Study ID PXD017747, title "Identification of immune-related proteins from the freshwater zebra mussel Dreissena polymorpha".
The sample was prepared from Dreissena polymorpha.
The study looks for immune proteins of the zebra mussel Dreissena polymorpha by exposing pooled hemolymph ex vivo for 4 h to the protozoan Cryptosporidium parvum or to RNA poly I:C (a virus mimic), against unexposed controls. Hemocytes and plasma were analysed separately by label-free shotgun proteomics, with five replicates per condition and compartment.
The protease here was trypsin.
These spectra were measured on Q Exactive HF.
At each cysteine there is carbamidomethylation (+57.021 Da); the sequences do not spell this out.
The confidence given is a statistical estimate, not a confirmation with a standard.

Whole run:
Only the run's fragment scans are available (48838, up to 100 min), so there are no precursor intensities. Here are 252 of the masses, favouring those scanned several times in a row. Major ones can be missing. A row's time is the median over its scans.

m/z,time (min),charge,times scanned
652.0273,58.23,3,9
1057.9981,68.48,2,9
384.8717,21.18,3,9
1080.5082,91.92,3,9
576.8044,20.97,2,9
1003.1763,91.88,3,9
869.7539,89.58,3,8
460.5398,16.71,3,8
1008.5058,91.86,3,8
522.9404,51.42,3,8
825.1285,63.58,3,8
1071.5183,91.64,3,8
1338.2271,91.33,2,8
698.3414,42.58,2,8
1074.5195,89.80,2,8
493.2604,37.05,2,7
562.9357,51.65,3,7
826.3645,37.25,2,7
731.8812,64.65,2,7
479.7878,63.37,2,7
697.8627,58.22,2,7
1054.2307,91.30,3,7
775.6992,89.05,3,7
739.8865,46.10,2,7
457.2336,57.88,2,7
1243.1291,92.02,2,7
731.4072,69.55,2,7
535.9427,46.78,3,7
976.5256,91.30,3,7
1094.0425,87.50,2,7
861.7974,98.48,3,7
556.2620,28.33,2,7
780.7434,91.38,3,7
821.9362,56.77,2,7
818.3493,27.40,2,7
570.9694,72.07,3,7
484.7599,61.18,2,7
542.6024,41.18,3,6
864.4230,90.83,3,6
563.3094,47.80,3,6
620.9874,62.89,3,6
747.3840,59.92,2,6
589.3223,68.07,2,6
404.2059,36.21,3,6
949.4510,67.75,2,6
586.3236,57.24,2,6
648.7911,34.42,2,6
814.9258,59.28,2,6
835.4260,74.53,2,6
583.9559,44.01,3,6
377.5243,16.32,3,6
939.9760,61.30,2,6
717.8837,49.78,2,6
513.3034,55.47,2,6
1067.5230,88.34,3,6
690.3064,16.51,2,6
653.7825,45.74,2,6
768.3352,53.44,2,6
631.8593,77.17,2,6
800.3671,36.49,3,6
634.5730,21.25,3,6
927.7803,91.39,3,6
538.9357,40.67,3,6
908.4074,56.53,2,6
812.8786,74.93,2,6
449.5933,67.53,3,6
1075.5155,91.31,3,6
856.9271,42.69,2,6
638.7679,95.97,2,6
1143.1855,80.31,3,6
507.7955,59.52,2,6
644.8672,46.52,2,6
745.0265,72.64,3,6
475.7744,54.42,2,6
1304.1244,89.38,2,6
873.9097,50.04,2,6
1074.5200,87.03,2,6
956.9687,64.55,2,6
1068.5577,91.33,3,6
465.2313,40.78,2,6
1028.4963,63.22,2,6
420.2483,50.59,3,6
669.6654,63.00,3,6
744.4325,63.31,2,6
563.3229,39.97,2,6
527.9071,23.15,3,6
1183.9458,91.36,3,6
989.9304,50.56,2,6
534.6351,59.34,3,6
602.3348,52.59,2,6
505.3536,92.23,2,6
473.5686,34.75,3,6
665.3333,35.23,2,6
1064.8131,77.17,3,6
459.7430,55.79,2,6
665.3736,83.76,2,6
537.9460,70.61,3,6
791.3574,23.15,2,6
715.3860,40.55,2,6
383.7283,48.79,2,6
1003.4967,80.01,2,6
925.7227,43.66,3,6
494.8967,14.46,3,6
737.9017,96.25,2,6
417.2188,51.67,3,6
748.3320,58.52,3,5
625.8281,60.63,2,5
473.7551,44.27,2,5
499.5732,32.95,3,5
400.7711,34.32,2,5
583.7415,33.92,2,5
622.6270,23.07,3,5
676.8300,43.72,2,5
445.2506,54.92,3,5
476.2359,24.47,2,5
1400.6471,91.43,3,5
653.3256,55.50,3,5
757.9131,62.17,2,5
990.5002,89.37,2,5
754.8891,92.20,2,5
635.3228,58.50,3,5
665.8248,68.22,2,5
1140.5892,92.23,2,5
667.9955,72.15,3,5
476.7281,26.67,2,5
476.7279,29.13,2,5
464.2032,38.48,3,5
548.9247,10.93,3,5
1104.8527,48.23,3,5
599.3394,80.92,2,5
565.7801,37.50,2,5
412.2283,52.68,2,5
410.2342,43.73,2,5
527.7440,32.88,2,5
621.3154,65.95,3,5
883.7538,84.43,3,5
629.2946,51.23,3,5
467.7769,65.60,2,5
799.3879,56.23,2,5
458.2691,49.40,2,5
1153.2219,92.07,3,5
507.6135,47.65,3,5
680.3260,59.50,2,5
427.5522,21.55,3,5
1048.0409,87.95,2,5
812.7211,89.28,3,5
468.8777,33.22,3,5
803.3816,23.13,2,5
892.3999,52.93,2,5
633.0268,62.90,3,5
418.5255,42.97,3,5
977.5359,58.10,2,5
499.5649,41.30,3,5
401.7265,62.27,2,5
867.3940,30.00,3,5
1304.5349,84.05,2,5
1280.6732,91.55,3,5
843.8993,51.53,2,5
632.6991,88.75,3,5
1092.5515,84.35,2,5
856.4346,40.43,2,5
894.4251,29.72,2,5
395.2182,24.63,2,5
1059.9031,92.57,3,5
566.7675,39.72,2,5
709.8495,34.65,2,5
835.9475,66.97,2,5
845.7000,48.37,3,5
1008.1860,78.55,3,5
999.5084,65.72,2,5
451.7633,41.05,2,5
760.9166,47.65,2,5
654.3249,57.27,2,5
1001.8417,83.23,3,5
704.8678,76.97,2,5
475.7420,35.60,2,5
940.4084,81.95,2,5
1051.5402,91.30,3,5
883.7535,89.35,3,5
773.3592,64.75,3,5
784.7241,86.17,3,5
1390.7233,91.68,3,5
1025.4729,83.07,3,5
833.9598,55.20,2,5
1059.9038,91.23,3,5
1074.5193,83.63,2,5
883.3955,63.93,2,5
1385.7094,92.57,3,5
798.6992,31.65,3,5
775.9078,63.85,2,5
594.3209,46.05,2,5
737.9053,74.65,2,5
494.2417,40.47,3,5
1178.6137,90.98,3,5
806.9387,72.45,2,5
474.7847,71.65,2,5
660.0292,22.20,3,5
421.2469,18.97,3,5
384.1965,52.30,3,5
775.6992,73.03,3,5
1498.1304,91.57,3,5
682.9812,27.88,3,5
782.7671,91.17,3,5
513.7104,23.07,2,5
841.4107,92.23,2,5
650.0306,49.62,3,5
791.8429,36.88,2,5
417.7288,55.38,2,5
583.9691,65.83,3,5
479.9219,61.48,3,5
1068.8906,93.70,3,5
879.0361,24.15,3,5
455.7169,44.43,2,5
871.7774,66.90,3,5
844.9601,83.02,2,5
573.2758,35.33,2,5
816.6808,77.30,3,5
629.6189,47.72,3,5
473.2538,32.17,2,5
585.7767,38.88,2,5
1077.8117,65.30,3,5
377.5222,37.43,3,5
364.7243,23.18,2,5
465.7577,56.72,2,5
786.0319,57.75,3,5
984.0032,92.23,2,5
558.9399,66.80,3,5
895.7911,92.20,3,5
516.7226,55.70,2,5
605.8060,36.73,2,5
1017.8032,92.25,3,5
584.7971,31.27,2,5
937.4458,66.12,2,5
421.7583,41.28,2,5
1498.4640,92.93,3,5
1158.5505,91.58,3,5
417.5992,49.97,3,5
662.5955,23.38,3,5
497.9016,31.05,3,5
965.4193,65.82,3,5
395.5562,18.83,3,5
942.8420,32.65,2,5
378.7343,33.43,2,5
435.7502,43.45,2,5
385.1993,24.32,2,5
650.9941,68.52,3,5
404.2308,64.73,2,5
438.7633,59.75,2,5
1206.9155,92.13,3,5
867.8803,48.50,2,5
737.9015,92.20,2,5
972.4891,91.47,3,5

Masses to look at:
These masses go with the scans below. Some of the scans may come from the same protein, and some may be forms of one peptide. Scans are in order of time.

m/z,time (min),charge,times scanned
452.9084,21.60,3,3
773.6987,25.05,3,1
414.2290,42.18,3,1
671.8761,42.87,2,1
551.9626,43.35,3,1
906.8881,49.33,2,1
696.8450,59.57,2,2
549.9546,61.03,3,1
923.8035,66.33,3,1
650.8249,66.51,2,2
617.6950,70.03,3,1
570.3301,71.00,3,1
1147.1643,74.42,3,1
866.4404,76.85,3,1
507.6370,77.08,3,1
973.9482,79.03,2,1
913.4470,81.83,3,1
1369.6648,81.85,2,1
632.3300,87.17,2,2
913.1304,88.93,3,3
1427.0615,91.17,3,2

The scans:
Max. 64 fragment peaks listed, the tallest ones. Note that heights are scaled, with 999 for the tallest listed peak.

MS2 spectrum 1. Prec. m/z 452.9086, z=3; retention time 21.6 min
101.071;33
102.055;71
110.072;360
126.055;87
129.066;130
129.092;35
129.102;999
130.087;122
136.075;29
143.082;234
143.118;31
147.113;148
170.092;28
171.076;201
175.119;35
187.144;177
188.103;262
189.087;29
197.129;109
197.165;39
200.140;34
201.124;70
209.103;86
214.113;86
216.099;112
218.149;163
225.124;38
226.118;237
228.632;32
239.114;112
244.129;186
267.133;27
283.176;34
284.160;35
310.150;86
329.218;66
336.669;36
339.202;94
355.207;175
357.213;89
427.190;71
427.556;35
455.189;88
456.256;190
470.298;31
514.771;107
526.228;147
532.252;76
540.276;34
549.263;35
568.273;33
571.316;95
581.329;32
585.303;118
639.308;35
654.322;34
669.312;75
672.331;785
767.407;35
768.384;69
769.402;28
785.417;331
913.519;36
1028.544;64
Match: NTLDKISETHAK
Match confidence: secure, 99%
Matched peaks: Imm-E (102.055), Imm-H (110.072), y1-H2O (129.102), y1-NH3 (130.087), y1 (147.113), a2 (188.103), y2-H2O (200.140), y2-NH3 (201.124), HA internal (209.103), b2 (216.099), y2 (218.149), y4++ (228.632), TH internal (239.114), DK internal (244.129), THA internal (310.150), KIS internal (329.218), y6++ (336.669), y3 (355.207), LDK internal (357.213), b4-NH3 (427.190), SETH internal (455.189), y4 (456.256), LDKI internal (470.298), y9++ (514.771), y5-NH3 (568.273), y10++ (571.316), y5 (585.303), y6-H2O (654.322), y6 (672.331), y7-H2O (767.407), y7-NH3 (768.384), y7 (785.417), y8 (913.519), y9 (1028.544)

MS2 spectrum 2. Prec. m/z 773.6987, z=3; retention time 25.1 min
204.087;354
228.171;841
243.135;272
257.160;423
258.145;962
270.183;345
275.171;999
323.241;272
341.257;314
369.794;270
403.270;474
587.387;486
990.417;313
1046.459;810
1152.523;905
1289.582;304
Match: unassigned

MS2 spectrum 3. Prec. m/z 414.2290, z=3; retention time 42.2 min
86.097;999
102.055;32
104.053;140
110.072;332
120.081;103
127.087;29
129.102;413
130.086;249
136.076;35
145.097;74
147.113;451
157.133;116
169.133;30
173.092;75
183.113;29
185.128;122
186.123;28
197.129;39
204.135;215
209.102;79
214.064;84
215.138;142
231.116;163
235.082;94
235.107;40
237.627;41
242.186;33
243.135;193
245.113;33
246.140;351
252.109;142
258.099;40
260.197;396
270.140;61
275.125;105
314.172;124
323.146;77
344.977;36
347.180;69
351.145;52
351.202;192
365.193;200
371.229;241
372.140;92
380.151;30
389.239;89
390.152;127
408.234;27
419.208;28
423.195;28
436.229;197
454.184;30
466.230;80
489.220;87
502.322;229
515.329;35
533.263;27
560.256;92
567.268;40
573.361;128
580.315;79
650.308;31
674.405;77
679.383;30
Match: LNHAMTALEIK
Match confidence: secure, 99%
Matched peaks: Imm-L/I (86.097), Imm-E (102.055), Imm-M (104.053), Imm-H (110.072), y1-H2O (129.102), y1-NH3 (130.086), TA-CO internal (145.097), y1 (147.113), AL-CO internal (157.133), TA internal (173.092), AL internal (185.128), HA internal (209.102), LE-CO internal (215.138), y2-H2O (242.186), LE internal (243.135), NH internal (252.109), y2 (260.197), ALE internal (314.172), NHA internal (323.146), b3-H2O (347.180), b3 (365.193), y3-H2O (371.229), y3 (389.239), a4 (408.234), b4-NH3 (419.208), b4 (436.229), NHAM internal (454.184), y4 (502.322), b5 (567.268), y5 (573.361), b6-H2O (650.308), y6 (674.405)
Likely also present: HHDVAVLDFGK (3+, m/z 413.22): y2 (204.135), b2 (275.125), y3 (351.202), b3 (390.152), y4 (466.230), b4 (489.220), b5 (560.256)

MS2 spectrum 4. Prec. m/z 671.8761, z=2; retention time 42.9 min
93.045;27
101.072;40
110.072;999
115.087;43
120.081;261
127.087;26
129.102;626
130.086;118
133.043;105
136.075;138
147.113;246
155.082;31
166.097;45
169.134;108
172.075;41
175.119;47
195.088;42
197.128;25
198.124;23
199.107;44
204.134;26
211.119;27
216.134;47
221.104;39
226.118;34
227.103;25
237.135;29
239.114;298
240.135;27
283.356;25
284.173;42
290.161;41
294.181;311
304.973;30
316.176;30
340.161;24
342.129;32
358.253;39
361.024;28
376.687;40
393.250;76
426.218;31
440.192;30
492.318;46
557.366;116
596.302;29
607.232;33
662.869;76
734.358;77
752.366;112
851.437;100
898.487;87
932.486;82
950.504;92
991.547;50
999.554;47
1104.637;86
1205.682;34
Match: HTLTGNQVVVFK
Match confidence: secure, 99%
Matched peaks: Imm-Q (101.072), Imm-H (110.072), Imm-F (120.081), y1-H2O (129.102), y1-NH3 (130.086), y1 (147.113), a2 (211.119), b2-H2O (221.104), b2 (239.114), y2 (294.181), b7++ (376.687), y3 (393.250), b8++ (426.218), y4 (492.318), precursor-H2O++ (662.869), b7-H2O (734.358), b7 (752.366), b8 (851.437), b9-H2O (932.486), b9 (950.504), y9 (991.547), y10 (1104.637), y11 (1205.682)

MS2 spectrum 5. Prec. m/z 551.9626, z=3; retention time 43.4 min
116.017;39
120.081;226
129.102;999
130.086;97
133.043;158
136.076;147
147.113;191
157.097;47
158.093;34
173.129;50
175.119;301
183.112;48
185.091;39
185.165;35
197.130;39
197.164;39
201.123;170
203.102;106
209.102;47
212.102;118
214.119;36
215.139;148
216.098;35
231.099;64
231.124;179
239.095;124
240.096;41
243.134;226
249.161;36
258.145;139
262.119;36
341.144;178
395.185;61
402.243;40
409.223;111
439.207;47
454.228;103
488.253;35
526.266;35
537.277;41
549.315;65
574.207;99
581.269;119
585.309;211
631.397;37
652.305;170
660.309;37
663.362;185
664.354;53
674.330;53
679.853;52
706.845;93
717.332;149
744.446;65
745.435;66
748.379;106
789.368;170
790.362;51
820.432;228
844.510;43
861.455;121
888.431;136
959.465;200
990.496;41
Match: KLPNEIAVHAGDSFR
Match confidence: secure, 99%
Matched peaks: Imm-F (120.081), y1-NH3 (158.093), y1 (175.119), PNE internal (341.144), y7++ (395.185), y3 (409.223), LPNE internal (454.228), y5 (581.269), y6 (652.305), y13++ (706.845), y7 (789.368), y8 (888.431), y9 (959.465)

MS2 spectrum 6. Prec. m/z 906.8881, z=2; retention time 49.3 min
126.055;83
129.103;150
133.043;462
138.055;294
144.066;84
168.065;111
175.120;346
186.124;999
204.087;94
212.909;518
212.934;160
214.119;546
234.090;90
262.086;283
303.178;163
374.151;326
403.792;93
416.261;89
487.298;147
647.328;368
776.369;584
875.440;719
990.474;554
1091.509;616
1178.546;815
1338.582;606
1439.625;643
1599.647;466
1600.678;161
Match: NVCTCSTDVECALQR
Match confidence: secure, 99%
Matched peaks: Imm-C(cam) (133.043), y1 (175.120), a2 (186.124), b2 (214.119), CT-CO internal (234.090), CT internal (262.086), y2 (303.178), b3 (374.151), y3 (416.261), y4 (487.298), y5 (647.328), y6 (776.369), y7 (875.440), y8 (990.474), y9 (1091.509), y10 (1178.546), y11 (1338.582), y12 (1439.625), y13 (1599.647)

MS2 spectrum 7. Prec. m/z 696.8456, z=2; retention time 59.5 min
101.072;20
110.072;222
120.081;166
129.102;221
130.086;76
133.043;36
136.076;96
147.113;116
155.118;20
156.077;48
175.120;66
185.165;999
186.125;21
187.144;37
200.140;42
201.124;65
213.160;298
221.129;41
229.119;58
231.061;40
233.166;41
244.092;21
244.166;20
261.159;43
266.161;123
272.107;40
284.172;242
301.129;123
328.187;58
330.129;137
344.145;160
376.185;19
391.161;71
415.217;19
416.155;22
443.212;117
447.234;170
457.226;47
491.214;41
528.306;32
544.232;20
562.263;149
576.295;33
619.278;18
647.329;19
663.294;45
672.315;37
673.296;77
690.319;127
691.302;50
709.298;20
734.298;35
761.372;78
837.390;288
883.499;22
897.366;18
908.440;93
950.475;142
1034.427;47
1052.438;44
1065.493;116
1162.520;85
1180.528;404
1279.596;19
Match: LVDDLFQN(deam)YHK
Match confidence: secure, 99%
Matched peaks: Imm-Q (101.072), Imm-H (110.072), Imm-F (120.081), y1-H2O (129.102), y1-NH3 (130.086), Imm-Y (136.076), y1 (147.113), a2 (185.165), DL-CO internal (201.124), b2 (213.160), DL internal (229.119), DD internal (231.061), LF-CO internal (233.166), QN(deam) internal (244.092), LF internal (261.159), y2-H2O (266.161), y2 (284.172), YH internal (301.129), b3 (328.187), VDD internal (330.129), DDL internal (344.145), DLF internal (376.185), FQN(deam) internal (391.161), a4 (415.217), N(deam)YH internal (416.155), b4 (443.212), y3 (447.234), DDLF internal (491.214), y4 (562.263), y5-NH3 (673.296), y5 (690.319), y6 (837.390), y7 (950.475), y8 (1065.493), y9-H2O (1162.520), y9 (1180.528), y10 (1279.596)

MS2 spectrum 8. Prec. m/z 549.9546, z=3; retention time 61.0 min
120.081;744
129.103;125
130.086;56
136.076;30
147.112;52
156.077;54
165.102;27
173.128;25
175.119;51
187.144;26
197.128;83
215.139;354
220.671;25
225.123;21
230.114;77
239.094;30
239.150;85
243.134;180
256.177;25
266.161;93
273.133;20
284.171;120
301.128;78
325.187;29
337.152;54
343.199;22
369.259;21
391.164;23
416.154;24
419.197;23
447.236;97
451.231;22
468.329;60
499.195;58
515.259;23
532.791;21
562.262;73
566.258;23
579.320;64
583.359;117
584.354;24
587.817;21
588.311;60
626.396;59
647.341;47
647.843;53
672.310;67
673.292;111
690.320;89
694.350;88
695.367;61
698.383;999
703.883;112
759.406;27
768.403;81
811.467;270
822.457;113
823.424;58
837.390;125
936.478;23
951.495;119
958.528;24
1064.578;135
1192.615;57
Against scan 7, the neutral mass is about 255.17 Da heavier. Recurring here: scan 7's y1, y2, y3, y4, y5 and y6. Moved by the same mass: that scan's b2 to 468.329 (b4 here), b3 to 583.359 (b5 here), b4 to 698.383 (b6 here).
Match: VRLVDDLFQN(deam)YHK
Match confidence: secure, 98%
Matched peaks: b2-NH3++ (120.081), y1-H2O (129.103), y1-NH3 (130.086), Imm-Y (136.076), y1 (147.112), b2-NH3 (239.150), b2 (256.177), y2-H2O (266.161), YH-CO internal (273.133), y2 (284.171), YH internal (301.128), y5-NH3++ (337.152), b3 (369.259), FQN(deam) internal (391.164), N(deam)YH internal (416.154), y6++ (419.197), y3 (447.236), b4 (468.329), y4 (562.262), b5 (583.359), y5-NH3 (673.292), y5 (690.320), b6 (698.383), b7 (811.467), y6 (837.390), b8 (958.528)

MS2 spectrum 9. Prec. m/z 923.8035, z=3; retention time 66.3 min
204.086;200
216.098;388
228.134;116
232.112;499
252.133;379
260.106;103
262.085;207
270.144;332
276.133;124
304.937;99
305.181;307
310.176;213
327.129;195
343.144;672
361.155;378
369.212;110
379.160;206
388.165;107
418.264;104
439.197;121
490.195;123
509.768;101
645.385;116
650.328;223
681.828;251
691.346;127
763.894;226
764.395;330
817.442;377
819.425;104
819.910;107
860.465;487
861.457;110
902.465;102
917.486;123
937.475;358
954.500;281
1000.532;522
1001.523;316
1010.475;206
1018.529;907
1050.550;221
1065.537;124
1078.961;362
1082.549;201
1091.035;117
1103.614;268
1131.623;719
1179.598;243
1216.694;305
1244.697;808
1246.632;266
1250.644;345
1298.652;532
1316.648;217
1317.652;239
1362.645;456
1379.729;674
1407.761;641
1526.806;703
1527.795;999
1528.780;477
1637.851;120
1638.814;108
Match: RLQLFSDGTILYPTHNQIM(ox)NTYK
Match confidence: probable, 90%
Matched peaks: y2 (310.176), NTY internal (379.160), b9++ (509.768), y11++ (681.828), y13++ (819.910), b7 (860.465), b8 (917.486), b9-H2O (1000.532), b9-NH3 (1001.523), y8-NH3 (1010.475), b9 (1018.529), a10 (1103.614), b10 (1131.623), b11 (1244.697), y22-NH3++ (1298.652), y11 (1362.645), b12 (1407.761), y13 (1638.814)
Likely also present: VTCVQSQYFQPLAYQHGDQVLSAK (3+, m/z 923.12): y3 (305.181), b3 (361.155), y4 (418.264), y8 (817.442), y9 (954.500), y14 (1526.806)

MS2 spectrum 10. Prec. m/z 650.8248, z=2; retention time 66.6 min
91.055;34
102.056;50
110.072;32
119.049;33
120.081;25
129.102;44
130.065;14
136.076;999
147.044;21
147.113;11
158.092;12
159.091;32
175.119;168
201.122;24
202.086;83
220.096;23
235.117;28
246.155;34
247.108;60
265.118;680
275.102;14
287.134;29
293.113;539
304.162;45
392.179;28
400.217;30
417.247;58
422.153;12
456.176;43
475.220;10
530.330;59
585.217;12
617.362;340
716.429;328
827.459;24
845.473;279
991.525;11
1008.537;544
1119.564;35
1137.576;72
Match: YEYEVSLLER
Match confidence: secure, 99%
Matched peaks: Imm-E (102.056), Imm-Y (136.076), y1-NH3 (158.092), y1 (175.119), SL internal (201.122), a2 (265.118), b2-H2O (275.102), y2-NH3 (287.134), b2 (293.113), y2 (304.162), YEV internal (392.179), y3-NH3 (400.217), y3 (417.247), EYE internal (422.153), b3 (456.176), y4 (530.330), b4 (585.217), y5 (617.362), y6 (716.429), y7-H2O (827.459), y7 (845.473), y8 (1008.537), y9-H2O (1119.564), y9 (1137.576)

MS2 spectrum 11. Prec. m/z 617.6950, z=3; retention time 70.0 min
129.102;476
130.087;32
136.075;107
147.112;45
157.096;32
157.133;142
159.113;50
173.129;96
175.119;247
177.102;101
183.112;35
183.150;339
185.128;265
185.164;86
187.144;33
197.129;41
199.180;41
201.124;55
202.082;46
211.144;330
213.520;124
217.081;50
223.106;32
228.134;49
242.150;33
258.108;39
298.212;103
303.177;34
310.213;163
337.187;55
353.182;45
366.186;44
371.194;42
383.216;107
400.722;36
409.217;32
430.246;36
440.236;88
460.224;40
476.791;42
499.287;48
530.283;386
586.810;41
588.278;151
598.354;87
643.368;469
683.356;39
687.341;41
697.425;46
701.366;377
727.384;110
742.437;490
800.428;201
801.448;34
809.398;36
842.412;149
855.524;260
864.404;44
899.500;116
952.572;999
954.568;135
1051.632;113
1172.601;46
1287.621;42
Match: AMKEQIVVPLVIFHAR
Match confidence: secure, 99%
Matched peaks: y1 (175.119), PL-CO internal (183.150), VP internal (197.129), PL internal (211.144), QI internal (242.150), EQ internal (258.108), VPL internal (310.213), EQI-H2O internal (353.182), y3-NH3 (366.186), EQI internal (371.194), y3 (383.216), b7++ (400.722), b4 (460.224), y8++ (476.791), KEQI internal (499.287), y4 (530.283), b5 (588.278), y5 (643.368), b6-H2O (683.356), b6 (701.366), y6 (742.437), b7 (800.428), y7 (855.524), b8 (899.500), y8 (952.572), y9 (1051.632)

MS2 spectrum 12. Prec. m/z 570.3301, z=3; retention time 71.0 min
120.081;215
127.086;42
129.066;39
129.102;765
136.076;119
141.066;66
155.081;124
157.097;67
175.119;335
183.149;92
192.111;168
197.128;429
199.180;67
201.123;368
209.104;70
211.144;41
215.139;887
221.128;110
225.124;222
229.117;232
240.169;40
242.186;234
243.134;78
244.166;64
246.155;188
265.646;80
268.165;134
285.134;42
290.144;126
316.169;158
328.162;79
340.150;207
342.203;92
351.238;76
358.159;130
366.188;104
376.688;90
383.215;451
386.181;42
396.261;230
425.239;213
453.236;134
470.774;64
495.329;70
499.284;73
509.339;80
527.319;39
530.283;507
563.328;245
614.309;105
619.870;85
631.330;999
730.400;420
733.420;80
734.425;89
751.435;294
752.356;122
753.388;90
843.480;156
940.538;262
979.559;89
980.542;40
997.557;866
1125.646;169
Match: KVNELVKPDGFPIPR
Match confidence: outside chance, 30%
Lower-ranked matches: anything else [favoured, 70%]
Matched peaks: Imm-F (120.081), y1 (175.119), b2-NH3 (211.144), b6++ (342.203), y10++ (563.328), y11++ (619.870), y10 (1125.646)

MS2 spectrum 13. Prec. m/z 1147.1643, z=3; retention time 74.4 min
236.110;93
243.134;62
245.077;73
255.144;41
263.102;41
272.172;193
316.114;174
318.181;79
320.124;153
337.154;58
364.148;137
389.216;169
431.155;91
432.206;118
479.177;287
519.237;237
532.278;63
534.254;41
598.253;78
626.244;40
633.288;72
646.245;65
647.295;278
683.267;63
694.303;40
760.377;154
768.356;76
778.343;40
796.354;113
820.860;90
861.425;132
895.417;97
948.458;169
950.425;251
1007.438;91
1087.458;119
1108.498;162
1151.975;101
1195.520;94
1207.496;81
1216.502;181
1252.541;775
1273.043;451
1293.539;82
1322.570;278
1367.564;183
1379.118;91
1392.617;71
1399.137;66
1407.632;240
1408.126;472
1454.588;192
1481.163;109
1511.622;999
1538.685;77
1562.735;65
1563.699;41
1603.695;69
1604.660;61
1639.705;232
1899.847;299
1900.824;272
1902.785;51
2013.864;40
Match: YAEDFGLVLEECNPYKGSDGSCSTLQSCPR
Match confidence: secure, 99%
Matched peaks: LE internal (243.134), ED internal (245.077), y2-NH3 (255.144), DF internal (263.102), y2 (272.172), AED internal (316.114), FGL internal (318.181), DFG internal (320.124), b3 (364.148), PYK internal (389.216), y3 (432.206), b4 (479.177), y4 (519.237), y10++ (598.253), b5 (626.244), y5 (647.295), b6 (683.267), y6 (760.377), a7 (768.356), b7-H2O (778.343), b7 (796.354), y7 (861.425), b8 (895.417), y8 (948.458), y17++ (950.425), y18++ (1007.438), y19++ (1087.458), y9 (1108.498), y20++ (1151.975), y10 (1195.520), y21-H2O++ (1207.496), y21++ (1216.502), y11 (1252.541), y22++ (1273.043), y23++ (1322.570), y12 (1367.564), y24++ (1379.118), y25-NH3++ (1399.137), y25++ (1407.632), y25++ isotope (1408.126), y13 (1454.588), y26++ (1481.163), y14 (1511.622), y27++ (1538.685), y15 (1639.705), y17 (1899.847), y18 (2013.864)

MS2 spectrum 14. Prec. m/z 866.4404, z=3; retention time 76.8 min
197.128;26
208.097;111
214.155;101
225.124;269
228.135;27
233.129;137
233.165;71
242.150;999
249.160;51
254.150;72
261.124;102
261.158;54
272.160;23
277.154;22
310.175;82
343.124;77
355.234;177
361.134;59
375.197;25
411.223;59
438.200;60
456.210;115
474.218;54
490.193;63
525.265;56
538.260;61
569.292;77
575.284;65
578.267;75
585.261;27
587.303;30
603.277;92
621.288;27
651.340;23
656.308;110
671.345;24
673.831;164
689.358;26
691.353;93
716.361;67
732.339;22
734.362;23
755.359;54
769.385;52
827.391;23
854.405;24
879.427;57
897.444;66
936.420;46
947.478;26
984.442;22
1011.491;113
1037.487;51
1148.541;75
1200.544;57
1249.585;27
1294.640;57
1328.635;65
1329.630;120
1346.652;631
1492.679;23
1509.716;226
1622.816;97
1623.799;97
Match: LQLFSDGTILYPTHNQIMNTYK
Match confidence: secure, 99%
Matched peaks: a2 (214.155), b2-NH3 (225.124), YP-CO internal (233.129), LF-CO internal (233.165), b2 (242.150), LY-CO internal (249.160), GTI-H2O internal (254.150), YP internal (261.124), LF internal (261.158), GTI internal (272.160), LY internal (277.154), y2 (310.175), b3 (355.234), SDGT internal (361.134), y3 (411.223), y4 (525.265), PTHNQ internal (578.267), y5 (656.308), y11++ (673.831), PTHNQI internal (691.353), y12++ (755.359), y6 (769.385), y7-H2O (879.427), y7 (897.444), y16++ (947.478), y8 (1011.491), y9 (1148.541), y10 (1249.585), y11-H2O (1328.635), y11-NH3 (1329.630), y11 (1346.652), y12-NH3 (1492.679), y12 (1509.716), y13 (1622.816)

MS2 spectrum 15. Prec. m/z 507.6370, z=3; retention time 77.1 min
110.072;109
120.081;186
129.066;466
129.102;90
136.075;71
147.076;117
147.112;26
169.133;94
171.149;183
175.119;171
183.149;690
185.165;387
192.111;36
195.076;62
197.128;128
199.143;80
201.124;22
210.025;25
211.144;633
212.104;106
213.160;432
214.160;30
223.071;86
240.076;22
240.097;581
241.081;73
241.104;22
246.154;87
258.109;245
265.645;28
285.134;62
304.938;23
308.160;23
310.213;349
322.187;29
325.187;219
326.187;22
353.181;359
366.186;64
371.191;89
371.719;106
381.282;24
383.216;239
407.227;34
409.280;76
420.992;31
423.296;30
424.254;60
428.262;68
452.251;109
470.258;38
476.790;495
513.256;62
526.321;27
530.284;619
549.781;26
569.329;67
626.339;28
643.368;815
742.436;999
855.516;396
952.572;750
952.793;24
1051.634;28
Against scan 11, the neutral mass is about 330.17 Da lighter. The peaks in common include scan 11's y3, y4, y5, y6, y7, y8, y8++ and y9. Shifted by that mass: scan 11's b5 to 258.109 (b2 here), b6 to 371.191 (b3 here), b7 to 470.258 (b4 here), b8 to 569.329 (b5 here).
Match: EQIVVPLVIFHAR
Match confidence: secure, 99%
Matched peaks: Imm-H (110.072), Imm-F (120.081), VP-CO internal (169.133), VV-CO internal (171.149), y1 (175.119), PL-CO internal (183.149), IV-CO internal (185.165), y3++ (192.111), VP internal (197.128), VV internal (199.143), PL internal (211.144), IV internal (213.160), b2-H2O (240.097), b2-NH3 (241.081), y2 (246.154), b2 (258.109), y4++ (265.645), FH internal (285.134), VPL internal (310.213), y5++ (322.187), b3-H2O (353.181), y3-NH3 (366.186), b3 (371.191), y6++ (371.719), y3 (383.216), IVVP internal (409.280), PLVI internal (423.296), y7++ (428.262), b4-H2O (452.251), b4 (470.258), y8++ (476.790), y4-NH3 (513.256), y9++ (526.321), y4 (530.284), b5 (569.329), y5-NH3 (626.339), y5 (643.368), y6 (742.436), y7 (855.516), y8 (952.572), y9 (1051.634)

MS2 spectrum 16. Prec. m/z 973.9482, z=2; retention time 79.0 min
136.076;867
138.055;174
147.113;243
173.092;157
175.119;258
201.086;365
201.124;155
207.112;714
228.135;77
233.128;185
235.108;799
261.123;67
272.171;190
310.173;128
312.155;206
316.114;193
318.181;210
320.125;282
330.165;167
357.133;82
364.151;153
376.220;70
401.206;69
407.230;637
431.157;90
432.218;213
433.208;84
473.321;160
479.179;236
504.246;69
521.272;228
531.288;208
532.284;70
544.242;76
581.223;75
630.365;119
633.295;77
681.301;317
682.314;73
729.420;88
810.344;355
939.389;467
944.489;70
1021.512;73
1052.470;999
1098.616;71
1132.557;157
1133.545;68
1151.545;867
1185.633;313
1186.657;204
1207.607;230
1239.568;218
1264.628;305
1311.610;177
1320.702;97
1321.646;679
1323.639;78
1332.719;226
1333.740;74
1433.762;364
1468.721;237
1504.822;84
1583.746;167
Relative to scan 13, this peptide measures about 1492.59 Da lighter. Shared peaks include scan 13's b3 and b4. Shifted by that mass: scan 13's y15 to 147.113 (y1 here), y18 to 521.272 (y4 here).
Match: YAEDFGLVLEECNPYK
Match confidence: secure, 99%
Matched peaks: Imm-Y (136.076), y1 (147.113), AE-CO internal (173.092), AE internal (201.086), a2 (207.112), PY-CO internal (233.128), b2 (235.108), PY internal (261.123), y2 (310.173), AED internal (316.114), FGL internal (318.181), DFG internal (320.125), b3 (364.151), y3 (407.230), DFGL internal (433.208), b4 (479.179), y4-NH3 (504.246), y4 (521.272), y5 (681.301), y6 (810.344), y7 (939.389), y8 (1052.470), y9-H2O (1133.545), y9 (1151.545), y10 (1264.628), y11 (1321.646), y12 (1468.721), y13 (1583.746)

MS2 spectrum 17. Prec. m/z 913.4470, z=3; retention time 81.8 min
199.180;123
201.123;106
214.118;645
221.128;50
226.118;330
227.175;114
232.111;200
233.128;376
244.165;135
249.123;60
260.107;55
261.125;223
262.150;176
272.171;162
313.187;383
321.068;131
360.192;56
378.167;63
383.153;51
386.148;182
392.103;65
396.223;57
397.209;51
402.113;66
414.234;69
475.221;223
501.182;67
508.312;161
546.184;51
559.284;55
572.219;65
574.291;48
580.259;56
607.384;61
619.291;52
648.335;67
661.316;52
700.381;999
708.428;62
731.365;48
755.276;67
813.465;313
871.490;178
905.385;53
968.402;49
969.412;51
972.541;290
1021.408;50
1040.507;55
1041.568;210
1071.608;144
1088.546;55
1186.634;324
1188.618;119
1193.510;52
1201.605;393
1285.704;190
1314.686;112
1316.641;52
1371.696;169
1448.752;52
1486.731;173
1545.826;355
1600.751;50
Match: NVVTYACCPQPYVDVTYTVTFIK
Match confidence: secure, 99%
Matched peaks: b2 (214.118), b3 (313.187), PYV internal (360.192), YVD internal (378.167), CPQ internal (386.148), ACC internal (392.103), b4-H2O (396.223), b4-NH3 (397.209), b4 (414.234), PYVD internal (475.221), y4 (508.312), b5-H2O (559.284), PYVDV internal (574.291), y5 (607.384), b6 (648.335), y6 (708.428), y7 (871.490), b8 (968.402), b8 isotope (969.412), y8 (972.541), y9 (1071.608), y10 (1186.634), b10 (1193.510), y11 (1285.704), y13 (1545.826)

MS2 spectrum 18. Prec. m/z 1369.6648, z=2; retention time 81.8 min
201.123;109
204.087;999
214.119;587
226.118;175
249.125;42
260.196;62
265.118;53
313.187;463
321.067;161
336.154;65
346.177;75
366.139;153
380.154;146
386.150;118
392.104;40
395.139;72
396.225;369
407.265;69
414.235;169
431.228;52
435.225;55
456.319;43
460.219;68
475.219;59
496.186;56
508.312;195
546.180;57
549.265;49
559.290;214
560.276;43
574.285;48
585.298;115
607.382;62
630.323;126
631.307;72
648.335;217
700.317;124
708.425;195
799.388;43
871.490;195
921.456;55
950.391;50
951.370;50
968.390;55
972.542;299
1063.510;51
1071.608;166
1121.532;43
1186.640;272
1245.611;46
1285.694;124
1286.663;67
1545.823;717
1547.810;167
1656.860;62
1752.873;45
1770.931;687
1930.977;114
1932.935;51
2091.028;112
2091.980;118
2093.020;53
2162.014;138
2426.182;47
The same neutral mass as scan 17, in a different charge state and at about the same time. Recurring here: that scan's y5, y6, y7, y8, y9, y10, y11 and y13.
Match: NVVTYACCPQPYVDVTYTVTFIK
Match confidence: secure, 99%
Matched peaks: VT internal (201.123), b2 (214.119), PQ internal (226.118), TF internal (249.125), y2 (260.196), TY internal (265.118), b3 (313.187), CC internal (321.067), TYA internal (336.154), CPQ internal (386.150), ACC internal (392.104), YAC internal (395.139), b4-H2O (396.225), y3 (407.265), b4 (414.235), VTYA internal (435.225), PYVD internal (475.219), TYAC internal (496.186), y4 (508.312), CCPQ internal (546.180), b5-H2O (559.290), b5-NH3 (560.276), PYVDV internal (574.285), y5 (607.382), b6-H2O (630.323), b6-NH3 (631.307), b6 (648.335), y6 (708.425), y7 (871.490), b8-H2O (950.391), b8-NH3 (951.370), b8 (968.390), y8 (972.542), y9 (1071.608), y10 (1186.640), y11 (1285.694), y13 (1545.823), y14-NH3 (1656.860), y15 (1770.931), y16 (1930.977), y18 (2162.014)

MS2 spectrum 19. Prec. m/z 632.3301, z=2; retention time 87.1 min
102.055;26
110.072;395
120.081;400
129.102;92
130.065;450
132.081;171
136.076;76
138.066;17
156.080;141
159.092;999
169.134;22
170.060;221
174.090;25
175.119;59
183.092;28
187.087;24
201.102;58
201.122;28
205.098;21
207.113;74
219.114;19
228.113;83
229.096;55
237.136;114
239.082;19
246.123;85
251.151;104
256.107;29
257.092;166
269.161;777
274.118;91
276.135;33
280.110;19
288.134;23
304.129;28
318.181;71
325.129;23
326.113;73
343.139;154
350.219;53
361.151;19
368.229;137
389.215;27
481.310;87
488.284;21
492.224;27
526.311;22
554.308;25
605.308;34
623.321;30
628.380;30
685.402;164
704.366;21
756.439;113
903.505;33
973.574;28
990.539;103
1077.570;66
Match: WSSFAGFLVHL
Match confidence: secure, 99%
Matched peaks: Imm-H (110.072), Imm-F (120.081), Imm-W (159.092), GF internal (205.098), FA internal (219.114), VH internal (237.136), a2 (246.123), y2-H2O (251.151), b2-H2O (256.107), y2 (269.161), b2 (274.118), FAG internal (276.135), GFL internal (318.181), b3-H2O (343.139), y3-H2O (350.219), b3 (361.151), y3 (368.229), AGFL internal (389.215), y4 (481.310), precursor-H2O++ (623.321), y5 (628.380), y6 (685.402), y7 (756.439), y8 (903.505), y9 (990.539), y10 (1077.570)

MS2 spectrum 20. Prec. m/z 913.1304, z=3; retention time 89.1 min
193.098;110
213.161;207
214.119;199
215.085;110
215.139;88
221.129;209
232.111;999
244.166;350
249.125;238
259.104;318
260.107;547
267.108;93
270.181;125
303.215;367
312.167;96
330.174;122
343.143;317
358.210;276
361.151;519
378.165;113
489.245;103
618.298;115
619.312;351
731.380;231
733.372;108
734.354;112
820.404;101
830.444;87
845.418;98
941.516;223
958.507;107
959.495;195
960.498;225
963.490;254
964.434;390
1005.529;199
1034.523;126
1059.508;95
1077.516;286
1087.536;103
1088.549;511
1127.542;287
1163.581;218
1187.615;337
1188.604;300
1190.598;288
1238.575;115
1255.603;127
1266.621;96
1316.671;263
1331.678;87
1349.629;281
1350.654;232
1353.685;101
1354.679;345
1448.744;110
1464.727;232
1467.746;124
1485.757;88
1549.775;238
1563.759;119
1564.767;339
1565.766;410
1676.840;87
Match: LVGYEDGILTLDVWETLSWEDKR
Match confidence: secure, 99%
Matched peaks: b2 (213.161), b3 (270.181), y2 (303.215), y5 (733.372), b7 (734.354), y6 (820.404), b9 (960.498), y8 (1034.523), y18++ (1088.549), y9 (1163.581), y10 (1349.629), y11 (1448.744), y12 (1563.759), y13 (1676.840)
Likely also present: CVTFEVEQVIEMNPK (2+, m/z 911.94): y2 (244.166), b2 (260.107), y3 (358.210), y5 (618.298), y6 (731.380), y7 (830.444), y8 (958.507)

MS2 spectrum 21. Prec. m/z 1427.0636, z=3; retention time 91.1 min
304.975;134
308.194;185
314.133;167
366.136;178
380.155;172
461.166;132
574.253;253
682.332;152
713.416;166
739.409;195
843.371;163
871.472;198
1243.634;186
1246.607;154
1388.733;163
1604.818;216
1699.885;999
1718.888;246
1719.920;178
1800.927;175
Match: LGWKPDAYSDLASLSLPTDM(ox)LWTPDVEQLFSANELLPK via the M+2 peak
Match confidence: uncertain, 50%
Lower-ranked matches: LGWKPDAYSDLASLSLPTDMLW(ox)TPDVEQLFSANELLPK via the M+2 peak [outside chance, 5%]; anything else [uncertain, 45%]
Matched peaks (best match): PTD internal (314.133), PTDM(ox) internal (461.166), PTDM(ox)L internal (574.253), y6 (713.416), b11 (1246.607), y12 (1388.733), y15 (1699.885), y16 (1800.927)

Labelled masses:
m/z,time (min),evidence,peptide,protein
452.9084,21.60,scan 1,NTLDKISETHAK,C1q domain-containing protein (A0A9D4B8K0)
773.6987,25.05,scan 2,unknown,-
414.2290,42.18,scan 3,LNHAMTALEIK,C1q domain-containing protein (A0A9D4B8K0)
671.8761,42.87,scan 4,HTLTGNQVVVFK,C1q domain-containing protein (A0A9D4B8K0)
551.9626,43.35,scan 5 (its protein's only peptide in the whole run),KLPNEIAVHAGDSFR,Copper type II ascorbate-dependent monooxygenase C-terminal domain-containing protein (A0A9D4MM00) (rests on one peptide)
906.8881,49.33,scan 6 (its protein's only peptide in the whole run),NVCTCSTDVECALQR,Uncharacterized protein (A0A9D4IV17) (rests on one peptide)
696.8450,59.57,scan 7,LVDDLFQN(deam)YHK,Neurotransmitter-gated ion-channel ligand-binding domain-containing protein (A0A9D3YCL8)
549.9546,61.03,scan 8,VRLVDDLFQN(deam)YHK,Neurotransmitter-gated ion-channel ligand-binding domain-containing protein (A0A9D3YCL8)
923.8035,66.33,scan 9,RLQLFSDGTILYPTHNQIM(ox)NTYK,Neurotransmitter-gated ion-channel ligand-binding domain-containing protein (A0A9D3YCL8)
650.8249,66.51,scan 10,YEYEVSLLER,a variant or close relative of C1q domain-containing protein (A0A9D4B8K0)
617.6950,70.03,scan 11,AMKEQIVVPLVIFHAR,C1q domain-containing protein (A0A9D4B8K0)
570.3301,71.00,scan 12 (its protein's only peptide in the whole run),KVNELVKPDGFPIPR (only a guess),"RNA-directed DNA polymerase (A0A9D4QQA8), if the peptide is right (rests on one peptide)"
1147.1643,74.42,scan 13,YAEDFGLVLEECNPYKGSDGSCSTLQSCPR,Dipeptidyl peptidase 1 (A0A9D4JS42)
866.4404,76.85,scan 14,LQLFSDGTILYPTHNQIMNTYK,Neurotransmitter-gated ion-channel ligand-binding domain-containing protein (A0A9D3YCL8)
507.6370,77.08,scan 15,EQIVVPLVIFHAR,C1q domain-containing protein (A0A9D4B8K0)
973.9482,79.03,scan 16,YAEDFGLVLEECNPYK,Dipeptidyl peptidase 1 (A0A9D4JS42)
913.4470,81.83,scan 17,NVVTYACCPQPYVDVTYTVTFIK,Neurotransmitter-gated ion-channel ligand-binding domain-containing protein (A0A9D3YCL8)
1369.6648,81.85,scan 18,NVVTYACCPQPYVDVTYTVTFIK,Neurotransmitter-gated ion-channel ligand-binding domain-containing protein (A0A9D3YCL8)
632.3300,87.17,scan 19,WSSFAGFLVHL,a variant or close relative of C1q domain-containing protein (A0A9D4B8K0)
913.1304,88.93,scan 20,LVGYEDGILTLDVWETLSWEDKR,Neurotransmitter-gated ion-channel ligand-binding domain-containing protein (A0A9D3YCL8)
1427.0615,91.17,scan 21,LGWKPDAYSDLASLSLPTDM(ox)LWTPDVEQLFSANELLPK via the M+2 peak (uncertain),"Neurotransmitter-gated ion-channel ligand-binding domain-containing protein (A0A9D3YCL8), if the peptide is right"

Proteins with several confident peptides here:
- Scans 1, 3, 4, 10, 11, 15 and 19: 7 peptides of C1q domain-containing protein (DPMN_192645, A0A9D4B8K0) or of its close relatives.
- Scans 7, 8, 9, 14, 17, 18 and 20: 6 peptides of Neurotransmitter-gated ion-channel ligand-binding domain-containing protein (DPMN_084152, A0A9D3YCL8). These scans cover residues 24-36, 59-81, 126-148 and 203-225 of its 230 residues. Scan 21 may belong here too.
- Scans 13 and 16: 2 peptides of Dipeptidyl peptidase 1 (DPMN_120443, A0A9D4JS42). These scans cover residues 312-341 of its 466 residues.